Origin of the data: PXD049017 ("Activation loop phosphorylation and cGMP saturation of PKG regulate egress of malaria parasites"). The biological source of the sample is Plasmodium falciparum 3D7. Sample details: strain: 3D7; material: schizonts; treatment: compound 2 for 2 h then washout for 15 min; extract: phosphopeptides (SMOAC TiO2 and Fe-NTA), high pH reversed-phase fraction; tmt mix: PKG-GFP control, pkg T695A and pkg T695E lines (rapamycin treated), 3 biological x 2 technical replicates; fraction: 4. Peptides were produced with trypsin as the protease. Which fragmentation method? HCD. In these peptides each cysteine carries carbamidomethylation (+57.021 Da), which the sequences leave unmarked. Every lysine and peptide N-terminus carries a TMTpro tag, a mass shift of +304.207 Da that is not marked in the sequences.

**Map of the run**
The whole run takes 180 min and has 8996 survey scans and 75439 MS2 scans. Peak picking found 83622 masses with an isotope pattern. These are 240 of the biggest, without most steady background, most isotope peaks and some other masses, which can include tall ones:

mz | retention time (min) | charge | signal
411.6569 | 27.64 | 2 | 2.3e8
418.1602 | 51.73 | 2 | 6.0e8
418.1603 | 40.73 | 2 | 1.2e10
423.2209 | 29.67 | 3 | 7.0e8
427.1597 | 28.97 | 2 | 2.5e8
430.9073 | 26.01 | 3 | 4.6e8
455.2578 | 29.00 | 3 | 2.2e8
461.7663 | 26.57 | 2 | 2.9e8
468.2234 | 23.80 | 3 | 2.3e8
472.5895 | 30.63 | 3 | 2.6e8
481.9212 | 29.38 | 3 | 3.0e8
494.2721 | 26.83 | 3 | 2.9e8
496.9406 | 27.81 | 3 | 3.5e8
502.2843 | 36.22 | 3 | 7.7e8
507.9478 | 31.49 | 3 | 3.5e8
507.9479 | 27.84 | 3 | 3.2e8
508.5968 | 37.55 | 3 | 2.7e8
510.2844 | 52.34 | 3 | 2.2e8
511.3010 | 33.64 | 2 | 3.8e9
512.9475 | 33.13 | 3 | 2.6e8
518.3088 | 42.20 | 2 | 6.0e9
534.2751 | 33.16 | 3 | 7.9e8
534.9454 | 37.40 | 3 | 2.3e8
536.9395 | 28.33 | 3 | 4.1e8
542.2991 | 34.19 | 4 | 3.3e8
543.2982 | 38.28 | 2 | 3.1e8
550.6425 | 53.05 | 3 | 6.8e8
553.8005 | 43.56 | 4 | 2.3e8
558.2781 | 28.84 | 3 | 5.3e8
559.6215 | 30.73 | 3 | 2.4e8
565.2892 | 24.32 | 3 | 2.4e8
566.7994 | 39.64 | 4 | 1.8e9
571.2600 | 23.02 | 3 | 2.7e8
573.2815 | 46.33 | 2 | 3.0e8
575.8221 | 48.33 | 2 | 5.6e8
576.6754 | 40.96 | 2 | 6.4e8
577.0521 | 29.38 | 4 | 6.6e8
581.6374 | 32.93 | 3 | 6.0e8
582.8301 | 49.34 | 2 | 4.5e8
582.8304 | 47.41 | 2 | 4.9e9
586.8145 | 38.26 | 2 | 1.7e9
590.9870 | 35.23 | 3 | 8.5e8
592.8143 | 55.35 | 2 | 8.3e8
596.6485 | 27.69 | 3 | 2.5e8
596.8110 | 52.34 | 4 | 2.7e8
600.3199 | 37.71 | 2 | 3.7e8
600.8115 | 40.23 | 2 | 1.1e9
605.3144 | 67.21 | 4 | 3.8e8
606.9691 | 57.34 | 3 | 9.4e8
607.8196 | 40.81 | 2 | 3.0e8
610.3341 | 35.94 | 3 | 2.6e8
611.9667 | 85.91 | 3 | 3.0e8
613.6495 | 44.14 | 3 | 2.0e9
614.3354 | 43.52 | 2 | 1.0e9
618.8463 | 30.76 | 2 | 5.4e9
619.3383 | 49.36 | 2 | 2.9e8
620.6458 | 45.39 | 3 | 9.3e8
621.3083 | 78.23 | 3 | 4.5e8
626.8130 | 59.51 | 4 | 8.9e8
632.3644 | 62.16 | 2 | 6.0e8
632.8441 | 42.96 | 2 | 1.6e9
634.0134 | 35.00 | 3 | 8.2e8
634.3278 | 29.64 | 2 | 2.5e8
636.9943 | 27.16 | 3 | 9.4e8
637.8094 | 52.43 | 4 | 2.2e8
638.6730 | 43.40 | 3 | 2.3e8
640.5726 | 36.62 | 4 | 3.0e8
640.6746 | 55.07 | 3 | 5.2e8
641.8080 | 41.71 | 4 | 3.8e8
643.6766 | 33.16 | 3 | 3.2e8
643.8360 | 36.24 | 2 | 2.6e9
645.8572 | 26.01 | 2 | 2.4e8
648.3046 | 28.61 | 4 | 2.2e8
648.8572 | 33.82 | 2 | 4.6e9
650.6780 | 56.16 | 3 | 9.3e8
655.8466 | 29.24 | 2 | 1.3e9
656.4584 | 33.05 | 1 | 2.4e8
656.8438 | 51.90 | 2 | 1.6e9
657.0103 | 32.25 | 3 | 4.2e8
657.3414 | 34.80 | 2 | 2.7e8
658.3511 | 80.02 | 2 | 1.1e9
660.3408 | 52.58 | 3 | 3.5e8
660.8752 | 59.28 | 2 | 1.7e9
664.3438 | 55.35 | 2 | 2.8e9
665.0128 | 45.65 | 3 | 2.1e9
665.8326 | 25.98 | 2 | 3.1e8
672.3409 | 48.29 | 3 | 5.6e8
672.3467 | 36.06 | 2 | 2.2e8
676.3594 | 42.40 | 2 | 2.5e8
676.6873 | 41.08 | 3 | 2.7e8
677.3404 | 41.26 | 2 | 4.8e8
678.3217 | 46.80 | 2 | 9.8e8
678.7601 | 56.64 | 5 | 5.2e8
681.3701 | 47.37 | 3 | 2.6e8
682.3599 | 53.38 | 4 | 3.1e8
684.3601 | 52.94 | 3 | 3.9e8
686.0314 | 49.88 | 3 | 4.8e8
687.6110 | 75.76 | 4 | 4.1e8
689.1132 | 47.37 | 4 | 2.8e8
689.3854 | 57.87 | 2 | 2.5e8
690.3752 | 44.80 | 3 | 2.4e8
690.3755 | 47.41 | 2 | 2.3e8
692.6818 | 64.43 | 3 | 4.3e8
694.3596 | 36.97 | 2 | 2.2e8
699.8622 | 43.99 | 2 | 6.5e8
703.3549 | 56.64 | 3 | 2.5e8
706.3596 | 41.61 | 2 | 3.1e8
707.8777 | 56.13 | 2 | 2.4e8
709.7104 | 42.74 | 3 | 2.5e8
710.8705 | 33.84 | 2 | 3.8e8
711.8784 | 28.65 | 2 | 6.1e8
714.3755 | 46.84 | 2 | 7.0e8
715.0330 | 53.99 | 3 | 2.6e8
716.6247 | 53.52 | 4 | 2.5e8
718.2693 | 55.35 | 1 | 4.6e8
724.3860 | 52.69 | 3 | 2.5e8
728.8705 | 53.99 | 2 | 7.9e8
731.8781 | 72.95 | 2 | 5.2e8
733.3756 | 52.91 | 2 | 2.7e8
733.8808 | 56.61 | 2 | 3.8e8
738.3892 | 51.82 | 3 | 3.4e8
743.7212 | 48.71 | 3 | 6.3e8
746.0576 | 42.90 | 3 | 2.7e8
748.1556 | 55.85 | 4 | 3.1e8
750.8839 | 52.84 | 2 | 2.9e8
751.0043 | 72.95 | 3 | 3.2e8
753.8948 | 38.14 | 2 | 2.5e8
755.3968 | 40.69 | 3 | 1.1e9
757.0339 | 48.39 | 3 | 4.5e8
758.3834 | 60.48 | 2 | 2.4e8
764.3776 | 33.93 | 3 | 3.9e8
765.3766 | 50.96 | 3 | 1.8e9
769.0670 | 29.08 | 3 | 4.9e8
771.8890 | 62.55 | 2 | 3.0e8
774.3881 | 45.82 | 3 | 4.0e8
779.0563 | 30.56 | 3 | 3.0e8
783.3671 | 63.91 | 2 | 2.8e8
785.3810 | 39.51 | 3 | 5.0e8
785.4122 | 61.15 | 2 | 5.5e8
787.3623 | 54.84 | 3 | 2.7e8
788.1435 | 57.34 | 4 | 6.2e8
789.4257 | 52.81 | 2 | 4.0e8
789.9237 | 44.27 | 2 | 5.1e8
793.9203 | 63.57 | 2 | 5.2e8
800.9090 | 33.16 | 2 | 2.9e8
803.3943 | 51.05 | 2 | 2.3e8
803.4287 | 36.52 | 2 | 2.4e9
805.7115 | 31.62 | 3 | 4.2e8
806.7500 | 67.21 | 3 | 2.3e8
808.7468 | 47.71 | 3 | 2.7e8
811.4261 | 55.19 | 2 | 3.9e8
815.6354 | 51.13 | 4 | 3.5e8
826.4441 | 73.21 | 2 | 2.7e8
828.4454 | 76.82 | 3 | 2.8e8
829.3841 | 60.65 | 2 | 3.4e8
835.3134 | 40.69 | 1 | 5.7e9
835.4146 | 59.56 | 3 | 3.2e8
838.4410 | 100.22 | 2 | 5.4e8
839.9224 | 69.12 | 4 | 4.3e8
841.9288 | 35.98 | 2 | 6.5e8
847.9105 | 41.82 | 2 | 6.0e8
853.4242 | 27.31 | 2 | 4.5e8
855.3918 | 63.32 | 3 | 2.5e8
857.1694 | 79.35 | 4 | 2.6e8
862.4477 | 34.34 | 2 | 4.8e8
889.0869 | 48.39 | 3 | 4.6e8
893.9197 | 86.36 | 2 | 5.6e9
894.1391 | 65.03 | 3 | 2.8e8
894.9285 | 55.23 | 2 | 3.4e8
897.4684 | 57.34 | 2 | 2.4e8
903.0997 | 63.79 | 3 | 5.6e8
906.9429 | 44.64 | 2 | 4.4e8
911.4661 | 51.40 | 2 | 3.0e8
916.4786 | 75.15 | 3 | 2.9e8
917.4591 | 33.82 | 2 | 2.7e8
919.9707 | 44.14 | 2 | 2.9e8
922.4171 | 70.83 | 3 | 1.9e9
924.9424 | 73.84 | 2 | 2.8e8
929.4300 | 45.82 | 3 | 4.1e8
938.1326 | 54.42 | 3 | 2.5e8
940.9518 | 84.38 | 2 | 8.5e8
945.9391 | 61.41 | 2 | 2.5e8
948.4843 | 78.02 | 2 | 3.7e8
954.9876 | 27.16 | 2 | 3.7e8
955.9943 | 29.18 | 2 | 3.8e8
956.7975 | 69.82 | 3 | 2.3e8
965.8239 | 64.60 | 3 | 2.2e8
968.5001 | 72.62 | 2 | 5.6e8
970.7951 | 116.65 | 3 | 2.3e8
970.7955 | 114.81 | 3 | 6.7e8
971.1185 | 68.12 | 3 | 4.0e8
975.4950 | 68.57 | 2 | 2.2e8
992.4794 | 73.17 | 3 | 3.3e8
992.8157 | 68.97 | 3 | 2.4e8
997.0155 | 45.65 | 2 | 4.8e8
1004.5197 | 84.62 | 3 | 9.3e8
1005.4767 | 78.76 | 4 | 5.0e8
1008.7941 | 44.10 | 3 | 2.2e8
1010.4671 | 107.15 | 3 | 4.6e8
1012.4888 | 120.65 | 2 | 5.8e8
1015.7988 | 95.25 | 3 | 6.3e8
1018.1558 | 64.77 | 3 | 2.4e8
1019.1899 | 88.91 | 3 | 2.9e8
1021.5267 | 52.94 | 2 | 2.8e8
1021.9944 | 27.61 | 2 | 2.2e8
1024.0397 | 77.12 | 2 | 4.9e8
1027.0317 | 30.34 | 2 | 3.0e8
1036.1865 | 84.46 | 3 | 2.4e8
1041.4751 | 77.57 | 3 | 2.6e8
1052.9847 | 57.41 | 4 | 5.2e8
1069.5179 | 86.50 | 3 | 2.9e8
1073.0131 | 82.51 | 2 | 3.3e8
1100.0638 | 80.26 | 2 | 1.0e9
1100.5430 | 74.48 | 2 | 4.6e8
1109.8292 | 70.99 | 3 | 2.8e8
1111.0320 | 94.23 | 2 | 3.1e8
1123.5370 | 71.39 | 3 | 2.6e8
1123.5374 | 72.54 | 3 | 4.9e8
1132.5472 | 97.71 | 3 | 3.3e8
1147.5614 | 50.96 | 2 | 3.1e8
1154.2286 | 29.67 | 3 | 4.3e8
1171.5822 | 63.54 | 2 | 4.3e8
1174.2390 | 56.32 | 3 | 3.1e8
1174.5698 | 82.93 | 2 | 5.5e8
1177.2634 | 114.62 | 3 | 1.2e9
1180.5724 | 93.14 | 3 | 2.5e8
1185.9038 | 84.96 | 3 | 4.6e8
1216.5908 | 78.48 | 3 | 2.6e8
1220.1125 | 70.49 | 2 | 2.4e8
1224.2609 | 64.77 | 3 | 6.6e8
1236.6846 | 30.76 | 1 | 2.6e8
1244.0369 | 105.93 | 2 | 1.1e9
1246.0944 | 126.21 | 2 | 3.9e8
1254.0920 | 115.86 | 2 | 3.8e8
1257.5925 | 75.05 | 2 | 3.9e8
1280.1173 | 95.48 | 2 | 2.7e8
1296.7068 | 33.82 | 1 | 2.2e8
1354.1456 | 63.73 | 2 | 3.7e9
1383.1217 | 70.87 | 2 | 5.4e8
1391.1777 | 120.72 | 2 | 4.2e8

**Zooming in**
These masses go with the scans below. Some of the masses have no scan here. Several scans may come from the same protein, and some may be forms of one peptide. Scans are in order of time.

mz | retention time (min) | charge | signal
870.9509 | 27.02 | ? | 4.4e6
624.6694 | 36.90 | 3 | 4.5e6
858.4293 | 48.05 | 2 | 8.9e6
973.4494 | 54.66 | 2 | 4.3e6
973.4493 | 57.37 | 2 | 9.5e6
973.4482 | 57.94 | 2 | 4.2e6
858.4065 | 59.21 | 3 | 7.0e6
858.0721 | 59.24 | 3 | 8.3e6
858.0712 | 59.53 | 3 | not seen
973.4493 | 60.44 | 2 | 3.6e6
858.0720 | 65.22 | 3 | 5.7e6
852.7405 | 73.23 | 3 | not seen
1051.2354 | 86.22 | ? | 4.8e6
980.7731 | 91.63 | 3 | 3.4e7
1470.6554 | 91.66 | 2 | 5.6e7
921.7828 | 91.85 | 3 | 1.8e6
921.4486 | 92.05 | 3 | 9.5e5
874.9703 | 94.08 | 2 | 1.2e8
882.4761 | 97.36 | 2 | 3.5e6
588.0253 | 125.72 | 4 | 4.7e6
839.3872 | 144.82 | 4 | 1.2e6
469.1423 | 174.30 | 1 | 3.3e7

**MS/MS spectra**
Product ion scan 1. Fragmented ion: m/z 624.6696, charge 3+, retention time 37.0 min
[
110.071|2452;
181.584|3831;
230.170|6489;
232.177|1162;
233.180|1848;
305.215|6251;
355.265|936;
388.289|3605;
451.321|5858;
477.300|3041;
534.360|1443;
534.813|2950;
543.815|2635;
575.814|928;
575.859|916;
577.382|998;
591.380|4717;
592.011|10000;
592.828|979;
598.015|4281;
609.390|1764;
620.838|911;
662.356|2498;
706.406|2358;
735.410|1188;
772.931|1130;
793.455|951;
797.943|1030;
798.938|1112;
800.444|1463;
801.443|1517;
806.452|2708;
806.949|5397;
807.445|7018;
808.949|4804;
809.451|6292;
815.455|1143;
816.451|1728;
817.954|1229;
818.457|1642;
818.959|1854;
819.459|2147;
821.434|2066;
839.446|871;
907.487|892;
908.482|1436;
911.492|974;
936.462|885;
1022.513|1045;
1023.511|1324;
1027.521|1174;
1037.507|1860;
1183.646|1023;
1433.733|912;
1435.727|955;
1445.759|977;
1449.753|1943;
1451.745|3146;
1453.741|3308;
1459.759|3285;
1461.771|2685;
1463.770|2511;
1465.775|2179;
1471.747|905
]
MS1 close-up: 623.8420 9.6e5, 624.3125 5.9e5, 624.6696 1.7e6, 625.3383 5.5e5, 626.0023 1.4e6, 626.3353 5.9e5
Assignments: tag ion (305.215), y1 (451.321), b3(2+) (477.300), y2-H3PO4 (534.360), b4(2+) (534.813), y3-H3PO4 (591.380), p-H3PO4(3+) (592.011), b6(2+) (620.838), b7-H3PO4(2+) (662.356), y4-H3PO4 (706.406), y5-H3PO4 (821.434), y6-H3PO4 (936.462), y7-H3PO4 (1037.507), b5 (1183.646)
Best hit: KTDDDGT(ph)K, probability 99%

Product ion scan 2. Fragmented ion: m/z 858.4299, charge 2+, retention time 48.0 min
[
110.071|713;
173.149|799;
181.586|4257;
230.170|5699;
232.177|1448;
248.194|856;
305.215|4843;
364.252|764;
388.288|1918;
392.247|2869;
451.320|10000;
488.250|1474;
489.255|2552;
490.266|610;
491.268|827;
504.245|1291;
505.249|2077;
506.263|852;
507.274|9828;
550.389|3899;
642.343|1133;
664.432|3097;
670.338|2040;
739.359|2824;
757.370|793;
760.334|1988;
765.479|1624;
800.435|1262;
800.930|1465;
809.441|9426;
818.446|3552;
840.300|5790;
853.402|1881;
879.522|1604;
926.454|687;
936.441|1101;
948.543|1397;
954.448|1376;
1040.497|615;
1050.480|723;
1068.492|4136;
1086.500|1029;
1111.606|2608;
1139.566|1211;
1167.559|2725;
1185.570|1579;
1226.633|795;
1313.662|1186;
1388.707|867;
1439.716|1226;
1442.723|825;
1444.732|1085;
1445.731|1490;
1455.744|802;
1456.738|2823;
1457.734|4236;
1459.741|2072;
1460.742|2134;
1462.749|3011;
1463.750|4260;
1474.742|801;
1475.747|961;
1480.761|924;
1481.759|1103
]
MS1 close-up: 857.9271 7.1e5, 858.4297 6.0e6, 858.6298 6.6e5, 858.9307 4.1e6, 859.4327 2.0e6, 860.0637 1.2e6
Assignments: tag ion (305.215), a1 (364.252), b1 (392.247), y1 (451.320), b2 (507.274), y2 (550.389), a3 (642.343), y3 (664.432), b3 (670.338), b4-H3PO4 (739.359), y4 (765.479), p-H3PO4(2+) (809.441), b5-H3PO4 (853.402), y5 (879.522), y6-H3PO4 (948.543), b6-H3PO4 (954.448), b7-H3PO4 (1068.492), y7-H3PO4 (1111.606), b8-H3PO4 (1167.559), y8-H3PO4 (1226.633)
Best hit: SDYS(ph)NTNVK, probability 98%

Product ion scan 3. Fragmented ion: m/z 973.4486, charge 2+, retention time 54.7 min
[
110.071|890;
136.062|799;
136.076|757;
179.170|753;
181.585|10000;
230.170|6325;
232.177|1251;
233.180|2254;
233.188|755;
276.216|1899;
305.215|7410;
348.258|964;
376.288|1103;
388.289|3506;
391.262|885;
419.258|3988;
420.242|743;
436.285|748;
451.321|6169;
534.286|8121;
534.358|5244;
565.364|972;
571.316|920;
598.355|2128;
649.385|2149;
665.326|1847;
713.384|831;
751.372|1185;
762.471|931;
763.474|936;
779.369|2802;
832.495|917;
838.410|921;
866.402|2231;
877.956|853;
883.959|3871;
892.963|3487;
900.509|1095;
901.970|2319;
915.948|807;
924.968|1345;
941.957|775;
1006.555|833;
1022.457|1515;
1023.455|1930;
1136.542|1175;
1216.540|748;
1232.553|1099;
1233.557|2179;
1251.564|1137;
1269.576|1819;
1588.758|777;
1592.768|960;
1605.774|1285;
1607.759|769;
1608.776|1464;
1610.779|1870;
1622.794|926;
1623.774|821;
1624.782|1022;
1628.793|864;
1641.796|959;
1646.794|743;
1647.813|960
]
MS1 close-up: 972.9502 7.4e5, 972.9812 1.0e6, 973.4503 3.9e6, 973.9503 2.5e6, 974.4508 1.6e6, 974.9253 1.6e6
Assignments: tag ion (305.215), a1 (391.262), b1 (419.258), y1 (451.321), b2 (534.286), y2-CH4SO (534.358), y2 (598.355), y3-CH4SO (649.385), b3 (665.326), y3 (713.384), a4 (751.372), y4-CH4SO (762.471), b4 (779.369), a5 (838.410), b5 (866.402), b7-H3PO4 (1022.457), b7-H3PO4 13C (1023.455)
Best hit: NDMNSS(ph)SLDM(ox)K, probability 50%; NDMNSSS(ph)LDM(ox)K, probability 45%

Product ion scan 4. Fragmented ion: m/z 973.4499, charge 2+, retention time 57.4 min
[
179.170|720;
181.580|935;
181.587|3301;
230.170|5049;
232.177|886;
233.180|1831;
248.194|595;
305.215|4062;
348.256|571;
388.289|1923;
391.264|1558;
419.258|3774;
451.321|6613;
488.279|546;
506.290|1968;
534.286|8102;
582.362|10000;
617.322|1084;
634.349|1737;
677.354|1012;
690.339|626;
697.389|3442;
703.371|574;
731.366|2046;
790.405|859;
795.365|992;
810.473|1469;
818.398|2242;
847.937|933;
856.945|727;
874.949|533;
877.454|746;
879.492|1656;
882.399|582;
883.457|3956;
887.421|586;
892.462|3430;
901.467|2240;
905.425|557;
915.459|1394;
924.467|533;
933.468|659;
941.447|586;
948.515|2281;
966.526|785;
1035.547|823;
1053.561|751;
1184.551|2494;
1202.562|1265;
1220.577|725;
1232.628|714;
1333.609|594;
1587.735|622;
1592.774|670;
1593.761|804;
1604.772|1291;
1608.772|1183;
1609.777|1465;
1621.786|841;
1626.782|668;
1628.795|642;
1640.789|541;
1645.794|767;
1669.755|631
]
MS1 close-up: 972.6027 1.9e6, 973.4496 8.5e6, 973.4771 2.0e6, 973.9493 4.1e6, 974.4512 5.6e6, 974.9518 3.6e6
Assignments: tag ion (305.215), a1 (391.264), b1 (419.258), y1 (451.321), a2 (506.290), b2 (534.286), y2 (582.362), b3-CH4SO (617.322), y3 (697.389), b4-CH4SO (731.366), b4 (795.365), y4 (810.473), b5-CH4SO (818.398), y5-H3PO4 (879.492), b5 (882.399), b6-CH4SO (905.425), p-H3PO4(2+) (924.467), p-CH4SO(2+) (941.447), y6-H3PO4 (966.526), y7-H3PO4 (1053.561)
Best hit: NDM(ox)NSSS(ph)LDMK, probability 85%; NDM(ox)NSS(ph)SLDMK, probability 15%

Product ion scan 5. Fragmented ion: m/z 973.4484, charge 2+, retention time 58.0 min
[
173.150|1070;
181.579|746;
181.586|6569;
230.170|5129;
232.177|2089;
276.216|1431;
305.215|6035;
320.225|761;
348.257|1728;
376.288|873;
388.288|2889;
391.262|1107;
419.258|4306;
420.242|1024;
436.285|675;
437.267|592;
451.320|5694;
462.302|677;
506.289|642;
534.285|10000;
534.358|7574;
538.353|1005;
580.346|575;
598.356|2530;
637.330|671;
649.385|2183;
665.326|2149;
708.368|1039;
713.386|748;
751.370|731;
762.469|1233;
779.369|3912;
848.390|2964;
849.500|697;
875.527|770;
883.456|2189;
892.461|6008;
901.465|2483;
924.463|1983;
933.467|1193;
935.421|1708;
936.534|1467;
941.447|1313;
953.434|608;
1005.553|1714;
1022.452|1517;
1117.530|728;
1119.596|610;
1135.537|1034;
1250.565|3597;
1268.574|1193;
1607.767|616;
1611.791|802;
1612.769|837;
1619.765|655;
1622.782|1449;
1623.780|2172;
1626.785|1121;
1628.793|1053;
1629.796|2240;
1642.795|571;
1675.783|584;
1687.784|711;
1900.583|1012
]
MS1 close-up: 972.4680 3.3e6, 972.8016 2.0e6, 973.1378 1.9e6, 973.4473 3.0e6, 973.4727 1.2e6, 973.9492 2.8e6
The same precursor as scan 4. A modification may sit on another residue here, which would move the fragments between the two sites. The peaks in common include scan 4's b1, b2 and y1.
Assignments: tag ion (305.215), a1 (391.262), b1 (419.258), y1 (451.320), a2 (506.289), b2 (534.285), y2-CH4SO (534.358), y2-H2O (580.346), y2 (598.356), a3 (637.330), y3-CH4SO (649.385), b3 (665.326), y3 (713.386), a4 (751.370), y4-CH4SO (762.469), b4 (779.369), b5-H2O (848.390), p-H3PO4(2+) (924.463), b6-H2O (935.421), p-CH4SO(2+) (941.447), b6 (953.434), b7-H3PO4 (1022.452), b8-H3PO4 (1135.537), b9-H3PO4 (1250.565)
Best hit: NDMNSSS(ph)LDM(ox)K, probability 70%; NDMNS(ph)SSLDM(ox)K, probability 15%; NDMNSS(ph)SLDM(ox)K, probability 10%

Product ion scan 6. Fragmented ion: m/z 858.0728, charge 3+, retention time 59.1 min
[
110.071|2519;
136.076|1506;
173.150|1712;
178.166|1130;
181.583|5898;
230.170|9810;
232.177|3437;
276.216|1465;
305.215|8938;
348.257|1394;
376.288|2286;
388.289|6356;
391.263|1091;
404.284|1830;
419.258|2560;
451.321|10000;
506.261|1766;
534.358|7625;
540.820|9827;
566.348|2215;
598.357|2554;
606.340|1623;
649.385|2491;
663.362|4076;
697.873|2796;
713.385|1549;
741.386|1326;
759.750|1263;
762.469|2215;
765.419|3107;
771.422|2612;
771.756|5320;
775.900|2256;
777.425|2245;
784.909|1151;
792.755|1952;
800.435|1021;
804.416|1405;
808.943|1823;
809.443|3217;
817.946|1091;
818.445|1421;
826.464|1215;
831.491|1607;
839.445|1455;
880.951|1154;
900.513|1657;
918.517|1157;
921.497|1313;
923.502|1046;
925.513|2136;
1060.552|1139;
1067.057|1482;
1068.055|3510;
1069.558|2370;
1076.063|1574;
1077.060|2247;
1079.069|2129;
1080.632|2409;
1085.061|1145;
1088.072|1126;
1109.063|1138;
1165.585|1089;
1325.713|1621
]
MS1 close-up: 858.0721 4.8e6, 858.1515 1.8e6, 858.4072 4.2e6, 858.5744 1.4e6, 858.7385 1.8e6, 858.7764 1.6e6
Assignments: tag ion (305.215), a1 (391.263), b1 (419.258), y1 (451.321), y2-CH4SO (534.358), b4(2+) (540.820), y2 (598.357), b5(2+) (606.340), y3-CH4SO (649.385), b6(2+) (663.362), b7-H3PO4(2+) (697.873), y3 (713.385), b8-H3PO4(2+) (741.386), y4-CH4SO (762.469), y4-NH3 (809.443), y4 (826.464), b4 (1080.632), b6 (1325.713)
Best hit: NKNDMNS(ph)SS(ph)LDM(ox)K, probability 75%; NKNDMNSS(ph)S(ph)LDM(ox)K, probability 10%; NKNDMNS(ph)S(ph)SLDM(ox)K, probability 10%

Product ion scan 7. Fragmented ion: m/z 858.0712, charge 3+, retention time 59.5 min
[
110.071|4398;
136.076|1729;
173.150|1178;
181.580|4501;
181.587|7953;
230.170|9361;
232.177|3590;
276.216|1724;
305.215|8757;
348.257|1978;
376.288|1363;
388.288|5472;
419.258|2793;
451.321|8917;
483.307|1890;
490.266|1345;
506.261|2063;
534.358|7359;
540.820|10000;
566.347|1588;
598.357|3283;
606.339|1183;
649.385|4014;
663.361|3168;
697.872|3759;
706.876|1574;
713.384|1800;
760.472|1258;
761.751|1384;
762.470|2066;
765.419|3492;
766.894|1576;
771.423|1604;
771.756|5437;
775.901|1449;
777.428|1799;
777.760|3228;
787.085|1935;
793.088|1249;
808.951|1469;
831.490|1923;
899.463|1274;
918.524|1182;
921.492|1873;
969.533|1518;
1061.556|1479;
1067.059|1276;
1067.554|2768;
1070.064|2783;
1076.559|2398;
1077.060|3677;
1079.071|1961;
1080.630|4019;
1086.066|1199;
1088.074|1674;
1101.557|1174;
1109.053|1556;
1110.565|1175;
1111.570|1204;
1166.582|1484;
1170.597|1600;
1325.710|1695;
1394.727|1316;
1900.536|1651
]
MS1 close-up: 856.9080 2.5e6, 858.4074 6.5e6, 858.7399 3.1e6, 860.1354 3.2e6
Assignments: tag ion (305.215), b1 (419.258), y1 (451.321), b3(2+) (483.307), y2-CH4SO (534.358), b4(2+) (540.820), y2 (598.357), b5(2+) (606.339), y3-CH4SO (649.385), b6(2+) (663.361), b7-H3PO4(2+) (697.872), y3 (713.384), y4-CH4SO (762.470), b4 (1080.630), b6 (1325.710), b7-H3PO4 (1394.727)
Best hit: NKNDMNS(ph)SS(ph)LDM(ox)K, probability 50%; NKNDMNS(ph)S(ph)SLDM(ox)K, probability 25%; NKNDMNSS(ph)S(ph)LDM(ox)K, probability 20%

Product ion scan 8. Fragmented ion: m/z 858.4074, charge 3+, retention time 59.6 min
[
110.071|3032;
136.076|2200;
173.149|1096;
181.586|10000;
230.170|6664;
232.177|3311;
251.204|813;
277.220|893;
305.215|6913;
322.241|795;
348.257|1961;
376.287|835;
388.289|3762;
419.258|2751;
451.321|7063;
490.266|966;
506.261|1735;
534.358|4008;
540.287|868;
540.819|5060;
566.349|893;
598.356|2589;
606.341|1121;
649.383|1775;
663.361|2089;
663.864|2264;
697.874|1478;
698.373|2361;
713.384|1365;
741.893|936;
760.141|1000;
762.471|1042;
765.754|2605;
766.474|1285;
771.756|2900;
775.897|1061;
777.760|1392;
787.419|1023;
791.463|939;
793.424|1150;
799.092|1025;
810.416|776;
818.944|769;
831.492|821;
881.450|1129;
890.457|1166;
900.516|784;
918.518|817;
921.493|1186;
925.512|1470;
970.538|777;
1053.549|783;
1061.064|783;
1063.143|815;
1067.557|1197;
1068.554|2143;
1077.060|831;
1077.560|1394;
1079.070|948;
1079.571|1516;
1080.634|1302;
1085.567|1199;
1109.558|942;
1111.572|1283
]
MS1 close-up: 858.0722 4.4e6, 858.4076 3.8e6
Assignments: tag ion (305.215), b1 (419.258), y1 (451.321), y2-CH4SO (534.358), b4(2+) (540.819), y2 (598.356), b5(2+) (606.341), y3-CH4SO (649.383), b6(2+) (663.361), b6(2+) 13C (663.864), b7-H3PO4(2+) (697.874), b7-H3PO4(2+) 13C (698.373), y3 (713.384), y4-CH4SO (762.471), KNDM internal (793.424), b4 (1080.634)
Best hit: NKNDMNS(ph)SS(ph)LDM(ox)K as its M+1 isotope, probability 45%; NKNDMNS(ph)S(ph)SLDM(ox)K as its M+1 isotope, probability 45%; NKNDMNSS(ph)S(ph)LDM(ox)K as its M+1 isotope, probability 5%

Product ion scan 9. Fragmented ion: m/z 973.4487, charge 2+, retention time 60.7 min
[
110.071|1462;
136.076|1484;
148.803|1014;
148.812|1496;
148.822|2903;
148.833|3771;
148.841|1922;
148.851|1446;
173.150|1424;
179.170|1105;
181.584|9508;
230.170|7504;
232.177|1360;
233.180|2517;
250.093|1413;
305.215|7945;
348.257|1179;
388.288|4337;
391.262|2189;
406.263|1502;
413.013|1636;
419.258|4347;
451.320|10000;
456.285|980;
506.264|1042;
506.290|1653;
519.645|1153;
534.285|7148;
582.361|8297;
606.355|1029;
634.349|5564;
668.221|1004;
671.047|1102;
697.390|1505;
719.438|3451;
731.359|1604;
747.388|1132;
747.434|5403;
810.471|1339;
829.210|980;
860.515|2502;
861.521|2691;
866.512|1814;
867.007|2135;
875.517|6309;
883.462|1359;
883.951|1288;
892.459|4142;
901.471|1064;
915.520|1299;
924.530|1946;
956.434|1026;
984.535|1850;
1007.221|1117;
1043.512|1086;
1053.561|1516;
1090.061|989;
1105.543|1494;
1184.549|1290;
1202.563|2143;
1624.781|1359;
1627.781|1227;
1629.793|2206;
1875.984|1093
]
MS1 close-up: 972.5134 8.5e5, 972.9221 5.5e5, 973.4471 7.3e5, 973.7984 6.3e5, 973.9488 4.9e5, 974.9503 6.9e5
Same precursor as scan 4, but 3 min later. A modification may sit on another residue here, which would move the fragments between the two sites. Recurring here: scan 4's b1, b2, y1, y2, y3 and y4.
Assignments: tag ion (305.215), a1 (391.262), b1 (419.258), y1 (451.320), a2 (506.290), b2 (534.285), y2 (582.361), y3 (697.390), y4 (810.471), y6 (984.535), y7-H3PO4 (1053.561)
Best hit: NDM(ox)NS(ph)SSLDMK, probability 95%

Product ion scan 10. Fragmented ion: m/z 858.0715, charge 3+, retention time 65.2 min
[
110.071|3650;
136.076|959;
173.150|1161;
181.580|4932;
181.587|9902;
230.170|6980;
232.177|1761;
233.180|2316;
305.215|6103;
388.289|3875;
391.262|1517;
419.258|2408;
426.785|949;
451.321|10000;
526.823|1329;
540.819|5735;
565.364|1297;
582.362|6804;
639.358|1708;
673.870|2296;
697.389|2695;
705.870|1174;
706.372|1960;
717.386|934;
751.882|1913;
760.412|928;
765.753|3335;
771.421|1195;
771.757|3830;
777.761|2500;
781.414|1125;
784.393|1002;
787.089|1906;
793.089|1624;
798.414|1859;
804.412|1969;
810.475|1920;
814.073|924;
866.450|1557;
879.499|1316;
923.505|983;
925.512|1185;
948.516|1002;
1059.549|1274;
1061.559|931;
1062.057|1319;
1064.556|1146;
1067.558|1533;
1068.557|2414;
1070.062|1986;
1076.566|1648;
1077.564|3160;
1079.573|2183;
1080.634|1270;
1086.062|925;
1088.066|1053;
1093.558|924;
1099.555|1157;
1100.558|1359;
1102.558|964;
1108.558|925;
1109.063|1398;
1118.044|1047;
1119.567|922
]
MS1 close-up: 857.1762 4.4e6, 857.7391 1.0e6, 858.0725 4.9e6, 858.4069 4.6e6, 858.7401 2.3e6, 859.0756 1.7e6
Compared with scan 4, this peptide measures about 626.31 Da heavier. Recurring here: that scan's b1, y1, y2, y3 and y4.
Assignments: tag ion (305.215), a1 (391.262), b1 (419.258), y1 (451.321), b4(2+) (540.819), y2 (582.362), y3 (697.389), b7-H3PO4(2+) (705.870), b7-H3PO4(2+) 13C (706.372), y4 (810.475), y5-H3PO4 (879.499), b4 (1080.634)
Best hit: NKNDM(ox)NS(ph)SS(ph)LDMK, probability 70%; NKNDM(ox)NS(ph)S(ph)SLDMK, probability 15%; NKNDM(ox)NSS(ph)S(ph)LDMK, probability 10%

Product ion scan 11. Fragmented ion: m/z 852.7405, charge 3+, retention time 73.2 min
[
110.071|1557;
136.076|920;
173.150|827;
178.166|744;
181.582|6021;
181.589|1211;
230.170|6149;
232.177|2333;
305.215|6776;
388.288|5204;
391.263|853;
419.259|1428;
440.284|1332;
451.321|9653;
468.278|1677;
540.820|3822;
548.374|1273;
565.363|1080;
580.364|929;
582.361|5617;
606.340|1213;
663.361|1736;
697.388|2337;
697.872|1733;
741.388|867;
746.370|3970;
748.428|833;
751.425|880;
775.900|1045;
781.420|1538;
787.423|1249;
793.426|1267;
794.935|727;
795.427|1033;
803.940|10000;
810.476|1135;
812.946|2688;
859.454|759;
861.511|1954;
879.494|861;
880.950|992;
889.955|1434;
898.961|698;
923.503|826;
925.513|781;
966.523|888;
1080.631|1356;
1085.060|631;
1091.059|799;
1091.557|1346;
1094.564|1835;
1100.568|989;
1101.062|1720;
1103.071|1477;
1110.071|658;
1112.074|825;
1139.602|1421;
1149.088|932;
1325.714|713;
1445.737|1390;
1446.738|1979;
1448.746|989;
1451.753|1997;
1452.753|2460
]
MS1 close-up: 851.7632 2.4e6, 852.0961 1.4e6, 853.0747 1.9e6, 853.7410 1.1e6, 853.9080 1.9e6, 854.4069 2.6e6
Compared with scan 4, this peptide measures about 610.31 Da heavier. The peaks in common include that scan's b1, y1, y2, y3 and y4.
Assignments: tag ion (305.215), a1 (391.263), b1 (419.259), y1 (451.321), b4(2+) (540.820), y2 (582.361), b5(2+) (606.340), b6(2+) (663.361), y3 (697.388), b7-H3PO4(2+) (697.872), b8-H3PO4(2+) (741.388), KNDM internal (793.426), y4 (810.476), y5-H3PO4 (879.494), y6-H3PO4 (966.523), b4 (1080.631), b6 (1325.714)
Best hit: NKNDMNS(ph)SS(ph)LDMK, probability 95%

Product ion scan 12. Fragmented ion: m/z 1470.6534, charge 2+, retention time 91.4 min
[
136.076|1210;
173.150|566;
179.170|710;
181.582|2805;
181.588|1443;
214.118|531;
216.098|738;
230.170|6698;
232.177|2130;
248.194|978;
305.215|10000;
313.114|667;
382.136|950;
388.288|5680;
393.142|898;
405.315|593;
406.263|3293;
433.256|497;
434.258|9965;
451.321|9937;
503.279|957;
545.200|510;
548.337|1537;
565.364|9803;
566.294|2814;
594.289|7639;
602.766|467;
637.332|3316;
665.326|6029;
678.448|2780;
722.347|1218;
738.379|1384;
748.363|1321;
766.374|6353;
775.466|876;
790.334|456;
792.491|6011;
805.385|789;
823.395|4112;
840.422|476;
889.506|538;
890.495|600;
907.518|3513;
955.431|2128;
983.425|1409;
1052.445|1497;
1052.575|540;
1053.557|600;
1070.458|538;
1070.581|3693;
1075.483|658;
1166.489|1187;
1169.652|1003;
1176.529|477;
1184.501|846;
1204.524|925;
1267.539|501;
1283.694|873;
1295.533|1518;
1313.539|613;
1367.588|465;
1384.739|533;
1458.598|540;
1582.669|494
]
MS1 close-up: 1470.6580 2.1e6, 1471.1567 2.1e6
Assignments: Imm-Y (136.076), NV internal (214.118), tag ion (305.215), YDN internal (393.142), a1 (406.263), b1 (434.258), y1 (451.321), y2-NH3 (548.337), y2 (565.364), a2 (566.294), b2 (594.289), a3 (637.332), b3 (665.326), y3 (678.448), a4 (738.379), b4-H2O (748.363), b4 (766.374), y4-NH3 (775.466), y4 (792.491), b5-H2O (805.385), b5 (823.395), y5-H2O (889.506), y5-NH3 (890.495), y5 (907.518), a6 (955.431), b6 (983.425), b7-H2O (1052.445), y6-H2O (1052.575), y6-NH3 (1053.557), b7 (1070.458), y6 (1070.581), b8-H2O (1166.489), y7 (1169.652), b8 (1184.501), y8 (1283.694), b9-H2O (1295.533), b9 (1313.539), b10-H2O (1458.598)
Best hit: ECATGCSNEYT(ph)NVYDNLNK, probability 70%; ECATGCSNEY(ph)TNVYDNLNK, probability 20%; ECATGCS(ph)NEYTNVYDNLNK, probability 10%

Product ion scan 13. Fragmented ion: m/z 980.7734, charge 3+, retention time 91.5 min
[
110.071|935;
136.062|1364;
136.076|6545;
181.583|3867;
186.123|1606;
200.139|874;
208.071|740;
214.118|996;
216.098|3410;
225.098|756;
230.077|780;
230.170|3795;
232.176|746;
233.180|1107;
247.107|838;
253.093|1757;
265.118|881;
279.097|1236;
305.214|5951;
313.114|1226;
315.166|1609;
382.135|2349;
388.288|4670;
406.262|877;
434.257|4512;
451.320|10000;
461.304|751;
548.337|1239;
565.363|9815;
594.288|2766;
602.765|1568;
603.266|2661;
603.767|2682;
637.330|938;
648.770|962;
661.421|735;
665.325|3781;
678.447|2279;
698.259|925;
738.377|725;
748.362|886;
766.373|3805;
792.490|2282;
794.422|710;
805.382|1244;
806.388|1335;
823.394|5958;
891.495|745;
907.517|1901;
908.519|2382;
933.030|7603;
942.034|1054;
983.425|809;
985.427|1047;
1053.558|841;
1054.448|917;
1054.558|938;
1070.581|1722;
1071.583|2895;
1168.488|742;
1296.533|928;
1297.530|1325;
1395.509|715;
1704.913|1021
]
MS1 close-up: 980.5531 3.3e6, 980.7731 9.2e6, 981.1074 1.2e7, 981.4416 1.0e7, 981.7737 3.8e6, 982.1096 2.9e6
Assignments: Imm-Y (136.076), NV-CO internal (186.123), NV internal (214.118), TN internal (216.098), DN internal (230.077), YT-H2O internal (247.107), YT internal (265.118), YD internal (279.097), tag ion (305.214), TNV internal (315.166), a1 (406.262), b1 (434.257), y1 (451.320), y2-NH3 (548.337), y2 (565.363), b2 (594.288), a3 (637.330), y3-NH3 (661.421), b3 (665.325), y3 (678.447), a4 (738.377), b4-H2O (748.362), b4 (766.373), y4 (792.490), b5-H2O (805.382), b5 (823.394), y5 (907.517), b6 (983.425), y6-NH3 (1053.558), y6-NH3 13C (1054.558), y6 (1070.581)
Best hit: ECATGCS(ph)NEYTNVYDNLNK, probability 75%; ECATGCSNEYT(ph)NVYDNLNK, probability 15%; ECATGCSNEY(ph)TNVYDNLNK, probability 10%

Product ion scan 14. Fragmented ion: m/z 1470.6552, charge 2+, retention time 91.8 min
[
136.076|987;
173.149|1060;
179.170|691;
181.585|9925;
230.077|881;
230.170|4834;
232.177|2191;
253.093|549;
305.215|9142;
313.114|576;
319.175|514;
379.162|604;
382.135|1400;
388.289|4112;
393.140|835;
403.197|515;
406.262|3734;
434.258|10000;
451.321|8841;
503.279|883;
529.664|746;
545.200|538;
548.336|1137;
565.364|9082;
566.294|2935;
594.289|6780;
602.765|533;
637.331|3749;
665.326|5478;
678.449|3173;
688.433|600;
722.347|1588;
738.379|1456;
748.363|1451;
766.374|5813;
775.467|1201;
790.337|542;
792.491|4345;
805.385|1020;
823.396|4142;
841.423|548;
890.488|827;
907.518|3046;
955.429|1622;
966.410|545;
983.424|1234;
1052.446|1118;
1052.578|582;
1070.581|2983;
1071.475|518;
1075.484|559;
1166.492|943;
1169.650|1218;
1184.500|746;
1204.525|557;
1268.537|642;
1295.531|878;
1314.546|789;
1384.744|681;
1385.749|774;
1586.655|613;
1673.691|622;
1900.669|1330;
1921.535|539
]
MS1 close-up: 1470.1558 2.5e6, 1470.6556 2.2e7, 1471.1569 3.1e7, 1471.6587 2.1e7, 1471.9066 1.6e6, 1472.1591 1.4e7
Assignments: Imm-Y (136.076), DN internal (230.077), tag ion (305.215), YTN internal (379.162), YDN internal (393.140), a1 (406.262), b1 (434.258), y1 (451.321), y2-NH3 (548.336), y2 (565.364), a2 (566.294), b2 (594.289), a3 (637.331), b3 (665.326), y3 (678.449), a4 (738.379), b4-H2O (748.363), b4 (766.374), y4-NH3 (775.467), y4 (792.491), b5-H2O (805.385), b5 (823.396), y5-NH3 (890.488), y5 (907.518), a6 (955.429), b6 (983.424), b7-H3PO4 (1052.446), y6-H2O (1052.578), y6 (1070.581), b8-H3PO4 (1166.492), y7 (1169.650), b9-H3PO4 (1295.531), y9 (1384.744), y9 13C (1385.749), b12-H3PO4 (1673.691)
Best hit: ECATGCS(ph)NEYTNVYDNLNK, probability 80%; ECATGCSNEYT(ph)NVYDNLNK, probability 10%; ECATGCSNEY(ph)TNVYDNLNK, probability 10%

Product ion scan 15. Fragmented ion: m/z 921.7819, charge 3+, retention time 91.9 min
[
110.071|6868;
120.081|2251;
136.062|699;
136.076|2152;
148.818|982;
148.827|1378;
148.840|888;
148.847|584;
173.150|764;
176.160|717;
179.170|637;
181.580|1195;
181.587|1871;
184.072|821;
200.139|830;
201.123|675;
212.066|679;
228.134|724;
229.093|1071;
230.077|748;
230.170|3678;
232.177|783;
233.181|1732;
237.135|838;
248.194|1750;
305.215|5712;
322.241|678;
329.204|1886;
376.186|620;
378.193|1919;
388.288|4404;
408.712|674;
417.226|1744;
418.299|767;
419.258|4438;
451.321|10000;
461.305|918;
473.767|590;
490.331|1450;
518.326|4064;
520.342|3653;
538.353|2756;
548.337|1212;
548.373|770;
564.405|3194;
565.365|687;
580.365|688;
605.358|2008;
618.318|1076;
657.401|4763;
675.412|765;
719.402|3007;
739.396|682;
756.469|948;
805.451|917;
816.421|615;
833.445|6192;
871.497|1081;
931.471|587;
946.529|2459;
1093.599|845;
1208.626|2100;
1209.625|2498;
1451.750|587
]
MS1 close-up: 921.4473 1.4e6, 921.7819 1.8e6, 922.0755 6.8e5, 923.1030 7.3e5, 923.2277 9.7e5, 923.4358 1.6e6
Assignments: Imm-H (110.071), Imm-F (120.081), NI-CO internal (200.139), NI internal (228.134), NN internal (229.093), ND internal (230.077), VH internal (237.135), tag ion (305.215), y3-H3PO4(2+) (329.204), IFD internal (376.186), y3(2+) (378.193), b1 (419.258), y1 (451.321), a2 (490.331), b2 (518.326), y2-H3PO4 (520.342), b3 (605.358), y2 (618.318), y3-H3PO4 (657.401), b4 (719.402), y4-H3PO4 (756.469), a5 (805.451), b5-NH3 (816.421), b5 (833.445), y5-H3PO4 (871.497), b6 (946.529), b7 (1093.599), b8 (1208.626), b8 13C (1209.625)
Best hit: NVSNNIFDLENNDDVHS(ph)K as its M+1 isotope, probability 98%

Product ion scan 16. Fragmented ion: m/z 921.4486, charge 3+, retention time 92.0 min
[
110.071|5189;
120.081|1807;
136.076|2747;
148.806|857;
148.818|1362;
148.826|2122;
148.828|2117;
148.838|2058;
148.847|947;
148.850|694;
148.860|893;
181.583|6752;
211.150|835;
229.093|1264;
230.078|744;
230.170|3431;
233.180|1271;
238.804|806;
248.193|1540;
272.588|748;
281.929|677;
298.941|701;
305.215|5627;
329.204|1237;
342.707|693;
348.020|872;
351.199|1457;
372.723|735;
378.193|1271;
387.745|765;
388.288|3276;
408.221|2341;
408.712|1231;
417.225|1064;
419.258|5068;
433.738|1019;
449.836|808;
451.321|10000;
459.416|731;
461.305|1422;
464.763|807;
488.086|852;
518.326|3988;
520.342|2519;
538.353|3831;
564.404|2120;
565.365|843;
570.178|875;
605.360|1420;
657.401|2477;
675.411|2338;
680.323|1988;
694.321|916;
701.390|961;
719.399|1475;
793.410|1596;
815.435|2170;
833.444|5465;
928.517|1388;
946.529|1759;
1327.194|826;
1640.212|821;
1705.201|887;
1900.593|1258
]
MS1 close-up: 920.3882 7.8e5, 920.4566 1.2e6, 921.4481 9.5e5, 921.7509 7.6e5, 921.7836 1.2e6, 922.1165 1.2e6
Assignments: Imm-H (110.071), Imm-F (120.081), tag ion (305.215), y3-H3PO4(2+) (329.204), y3(2+) (378.193), b1 (419.258), y1 (451.321), b2 (518.326), y2-H3PO4 (520.342), b3 (605.360), y3-H3PO4 (657.401), b4-H2O (701.390), b4 (719.399), b5-H2O (815.435), b5 (833.444), b6-H2O (928.517), b6 (946.529)
Best hit: NVSNNIFDLENNDDVHS(ph)K, probability 98%

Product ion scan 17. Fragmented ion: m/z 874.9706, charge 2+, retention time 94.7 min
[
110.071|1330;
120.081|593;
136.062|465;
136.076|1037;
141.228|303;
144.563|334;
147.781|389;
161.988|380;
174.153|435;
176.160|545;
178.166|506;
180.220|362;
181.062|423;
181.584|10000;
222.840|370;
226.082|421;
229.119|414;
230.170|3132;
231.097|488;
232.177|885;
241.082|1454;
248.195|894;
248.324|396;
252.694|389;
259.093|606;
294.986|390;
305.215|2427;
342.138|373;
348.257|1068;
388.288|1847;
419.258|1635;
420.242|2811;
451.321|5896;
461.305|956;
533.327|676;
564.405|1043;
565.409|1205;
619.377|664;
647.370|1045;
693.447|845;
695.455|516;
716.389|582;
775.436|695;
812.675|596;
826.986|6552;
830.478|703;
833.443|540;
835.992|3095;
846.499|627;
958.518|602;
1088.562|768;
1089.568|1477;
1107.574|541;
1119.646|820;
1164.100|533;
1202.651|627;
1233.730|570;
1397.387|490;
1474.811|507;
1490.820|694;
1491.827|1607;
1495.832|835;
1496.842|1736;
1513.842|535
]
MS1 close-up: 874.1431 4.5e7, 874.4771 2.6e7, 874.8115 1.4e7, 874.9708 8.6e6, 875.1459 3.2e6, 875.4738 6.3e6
Assignments: tag ion (305.215), b1 (420.242), y1 (451.321), b2 (533.327), y2 (564.405), a3 (619.377), b3 (647.370), y3 (693.447), b4-H3PO4 (716.389), b6-H3PO4 (958.518)
Best hit: DINS(ph)LEEIK, probability 90%

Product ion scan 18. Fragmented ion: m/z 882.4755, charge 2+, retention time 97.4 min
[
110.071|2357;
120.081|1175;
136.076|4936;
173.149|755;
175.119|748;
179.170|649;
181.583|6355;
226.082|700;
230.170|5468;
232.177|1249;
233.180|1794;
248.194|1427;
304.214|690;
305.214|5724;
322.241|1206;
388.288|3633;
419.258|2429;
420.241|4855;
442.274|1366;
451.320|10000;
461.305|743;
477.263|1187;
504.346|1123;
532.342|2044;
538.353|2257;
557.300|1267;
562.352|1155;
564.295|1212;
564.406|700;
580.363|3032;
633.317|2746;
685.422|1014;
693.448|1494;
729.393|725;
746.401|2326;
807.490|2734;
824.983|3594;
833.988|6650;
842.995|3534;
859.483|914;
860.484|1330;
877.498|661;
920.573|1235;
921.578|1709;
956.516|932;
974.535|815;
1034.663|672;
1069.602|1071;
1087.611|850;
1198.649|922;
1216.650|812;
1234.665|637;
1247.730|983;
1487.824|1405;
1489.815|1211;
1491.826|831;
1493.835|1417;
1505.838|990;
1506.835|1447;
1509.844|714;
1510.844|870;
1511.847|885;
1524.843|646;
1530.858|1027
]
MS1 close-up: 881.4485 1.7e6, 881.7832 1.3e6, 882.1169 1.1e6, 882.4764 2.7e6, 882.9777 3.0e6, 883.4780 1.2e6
Assignments: tag ion (305.214), b1 (420.241), y1 (451.320), b2 (477.263), y2-H2O (562.352), b3 (564.295), y2 (580.363), b4-H3PO4 (633.317), y3 (693.448), b5-H3PO4 (746.401), y4 (807.490), b6-H3PO4 (859.483), y5 (920.573)
Best hit: DGSS(ph)ILNIEK, probability 98%

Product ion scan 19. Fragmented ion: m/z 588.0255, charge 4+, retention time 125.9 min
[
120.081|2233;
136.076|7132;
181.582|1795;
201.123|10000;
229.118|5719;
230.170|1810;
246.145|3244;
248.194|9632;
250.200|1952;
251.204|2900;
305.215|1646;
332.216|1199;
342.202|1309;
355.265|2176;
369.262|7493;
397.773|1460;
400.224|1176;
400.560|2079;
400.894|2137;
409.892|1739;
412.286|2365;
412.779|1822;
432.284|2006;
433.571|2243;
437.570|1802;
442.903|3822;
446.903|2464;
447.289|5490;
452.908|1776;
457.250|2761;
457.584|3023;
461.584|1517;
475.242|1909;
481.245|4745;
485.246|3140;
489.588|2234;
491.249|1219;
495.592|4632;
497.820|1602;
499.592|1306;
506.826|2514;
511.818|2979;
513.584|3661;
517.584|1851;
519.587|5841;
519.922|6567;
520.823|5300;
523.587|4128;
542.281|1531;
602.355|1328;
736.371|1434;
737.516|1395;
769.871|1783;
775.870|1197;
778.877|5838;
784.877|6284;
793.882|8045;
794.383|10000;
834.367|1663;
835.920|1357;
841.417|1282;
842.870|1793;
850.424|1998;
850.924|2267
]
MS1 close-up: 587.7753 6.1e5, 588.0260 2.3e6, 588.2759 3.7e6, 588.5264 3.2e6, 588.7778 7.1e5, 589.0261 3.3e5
Assignments: -
Best hit: no reliable match

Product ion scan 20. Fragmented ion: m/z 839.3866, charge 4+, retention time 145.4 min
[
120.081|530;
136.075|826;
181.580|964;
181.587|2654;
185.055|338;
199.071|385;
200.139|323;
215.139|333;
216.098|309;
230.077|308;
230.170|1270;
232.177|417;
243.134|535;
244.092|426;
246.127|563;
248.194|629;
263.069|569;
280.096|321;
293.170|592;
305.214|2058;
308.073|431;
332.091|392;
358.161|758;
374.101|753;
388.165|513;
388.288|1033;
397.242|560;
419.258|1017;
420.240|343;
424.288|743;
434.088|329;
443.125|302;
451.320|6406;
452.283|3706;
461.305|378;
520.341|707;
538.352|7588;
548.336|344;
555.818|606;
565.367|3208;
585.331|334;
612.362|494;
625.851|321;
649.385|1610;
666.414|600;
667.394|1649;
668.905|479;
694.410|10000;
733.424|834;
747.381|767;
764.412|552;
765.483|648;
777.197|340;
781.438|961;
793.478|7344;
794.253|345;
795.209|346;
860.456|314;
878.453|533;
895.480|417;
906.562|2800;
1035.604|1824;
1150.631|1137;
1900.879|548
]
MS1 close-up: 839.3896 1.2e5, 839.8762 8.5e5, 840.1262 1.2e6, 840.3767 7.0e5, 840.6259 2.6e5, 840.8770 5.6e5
Assignments: -
Best hit: not identified

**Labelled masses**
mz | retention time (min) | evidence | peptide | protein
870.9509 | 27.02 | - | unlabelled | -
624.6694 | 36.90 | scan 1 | KTDDDGT(ph)K | Mannose-6-phosphate isomerase, putative (Q8IAL6)
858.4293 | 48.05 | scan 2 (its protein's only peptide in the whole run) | SDYS(ph)NTNVK | Uncharacterized protein (Q8IBA5) (rests on one peptide)
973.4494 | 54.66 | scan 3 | NDMNSS(ph)SLDM(ox)K (site uncertain) | Exportin-1, putative (O77312)
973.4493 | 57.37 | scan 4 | NDM(ox)NSSS(ph)LDMK (site uncertain) | Exportin-1, putative (O77312)
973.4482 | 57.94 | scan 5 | NDMNSSS(ph)LDM(ox)K (site uncertain) | Exportin-1, putative (O77312)
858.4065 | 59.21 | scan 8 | NKNDMNS(ph)SS(ph)LDM(ox)K as its M+1 isotope (site uncertain) | Exportin-1, putative (O77312)
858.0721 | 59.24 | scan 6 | NKNDMNS(ph)SS(ph)LDM(ox)K (site uncertain) | Exportin-1, putative (O77312)
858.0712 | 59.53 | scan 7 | NKNDMNS(ph)SS(ph)LDM(ox)K (site uncertain) | Exportin-1, putative (O77312)
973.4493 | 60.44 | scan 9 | NDM(ox)NS(ph)SSLDMK | Exportin-1, putative (O77312)
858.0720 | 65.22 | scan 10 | NKNDM(ox)NS(ph)SS(ph)LDMK (site uncertain) | Exportin-1, putative (O77312)
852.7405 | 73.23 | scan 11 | NKNDMNS(ph)SS(ph)LDMK | Exportin-1, putative (O77312)
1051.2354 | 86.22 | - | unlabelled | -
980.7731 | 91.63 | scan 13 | ECATGCS(ph)NEYTNVYDNLNK (site uncertain) | Mannose-6-phosphate isomerase, putative (Q8IAL6)
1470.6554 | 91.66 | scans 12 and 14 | ECATGCS(ph)NEYTNVYDNLNK (site uncertain) | Mannose-6-phosphate isomerase, putative (Q8IAL6)
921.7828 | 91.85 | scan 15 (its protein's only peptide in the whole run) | NVSNNIFDLENNDDVHS(ph)K as its M+1 isotope | Uncharacterized protein (Q8I605) (rests on one peptide)
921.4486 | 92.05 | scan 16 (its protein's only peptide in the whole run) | NVSNNIFDLENNDDVHS(ph)K | Uncharacterized protein (Q8I605) (rests on one peptide)
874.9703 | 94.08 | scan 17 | DINS(ph)LEEIK | Nrap protein domain-containing protein (Q8ILM9)
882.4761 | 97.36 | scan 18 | DGSS(ph)ILNIEK | Nrap protein domain-containing protein (Q8ILM9)
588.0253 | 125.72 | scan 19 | unlabelled | -
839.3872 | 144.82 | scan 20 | unlabelled | -
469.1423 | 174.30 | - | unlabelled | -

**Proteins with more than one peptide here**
- Scans 1, 12, 13 and 14: 2 peptides of Mannose-6-phosphate isomerase, putative (PF3D7_0801800, Q8IAL6). These scans cover residues 694-701 and 706-724 of its 1011 residues.
- Scans 3, 4, 5, 6, 7, 8, 9, 10 and 11: 2 peptides of Exportin-1, putative (PF3D7_0302900, O77312). These scans cover residues 413-425 of its 1254 residues.
- Scans 17 and 18: 2 peptides of Nrap protein domain-containing protein (PF3D7_1422400, Q8ILM9). These scans cover residues 749-757 and 1223-1232 of its 1630 residues.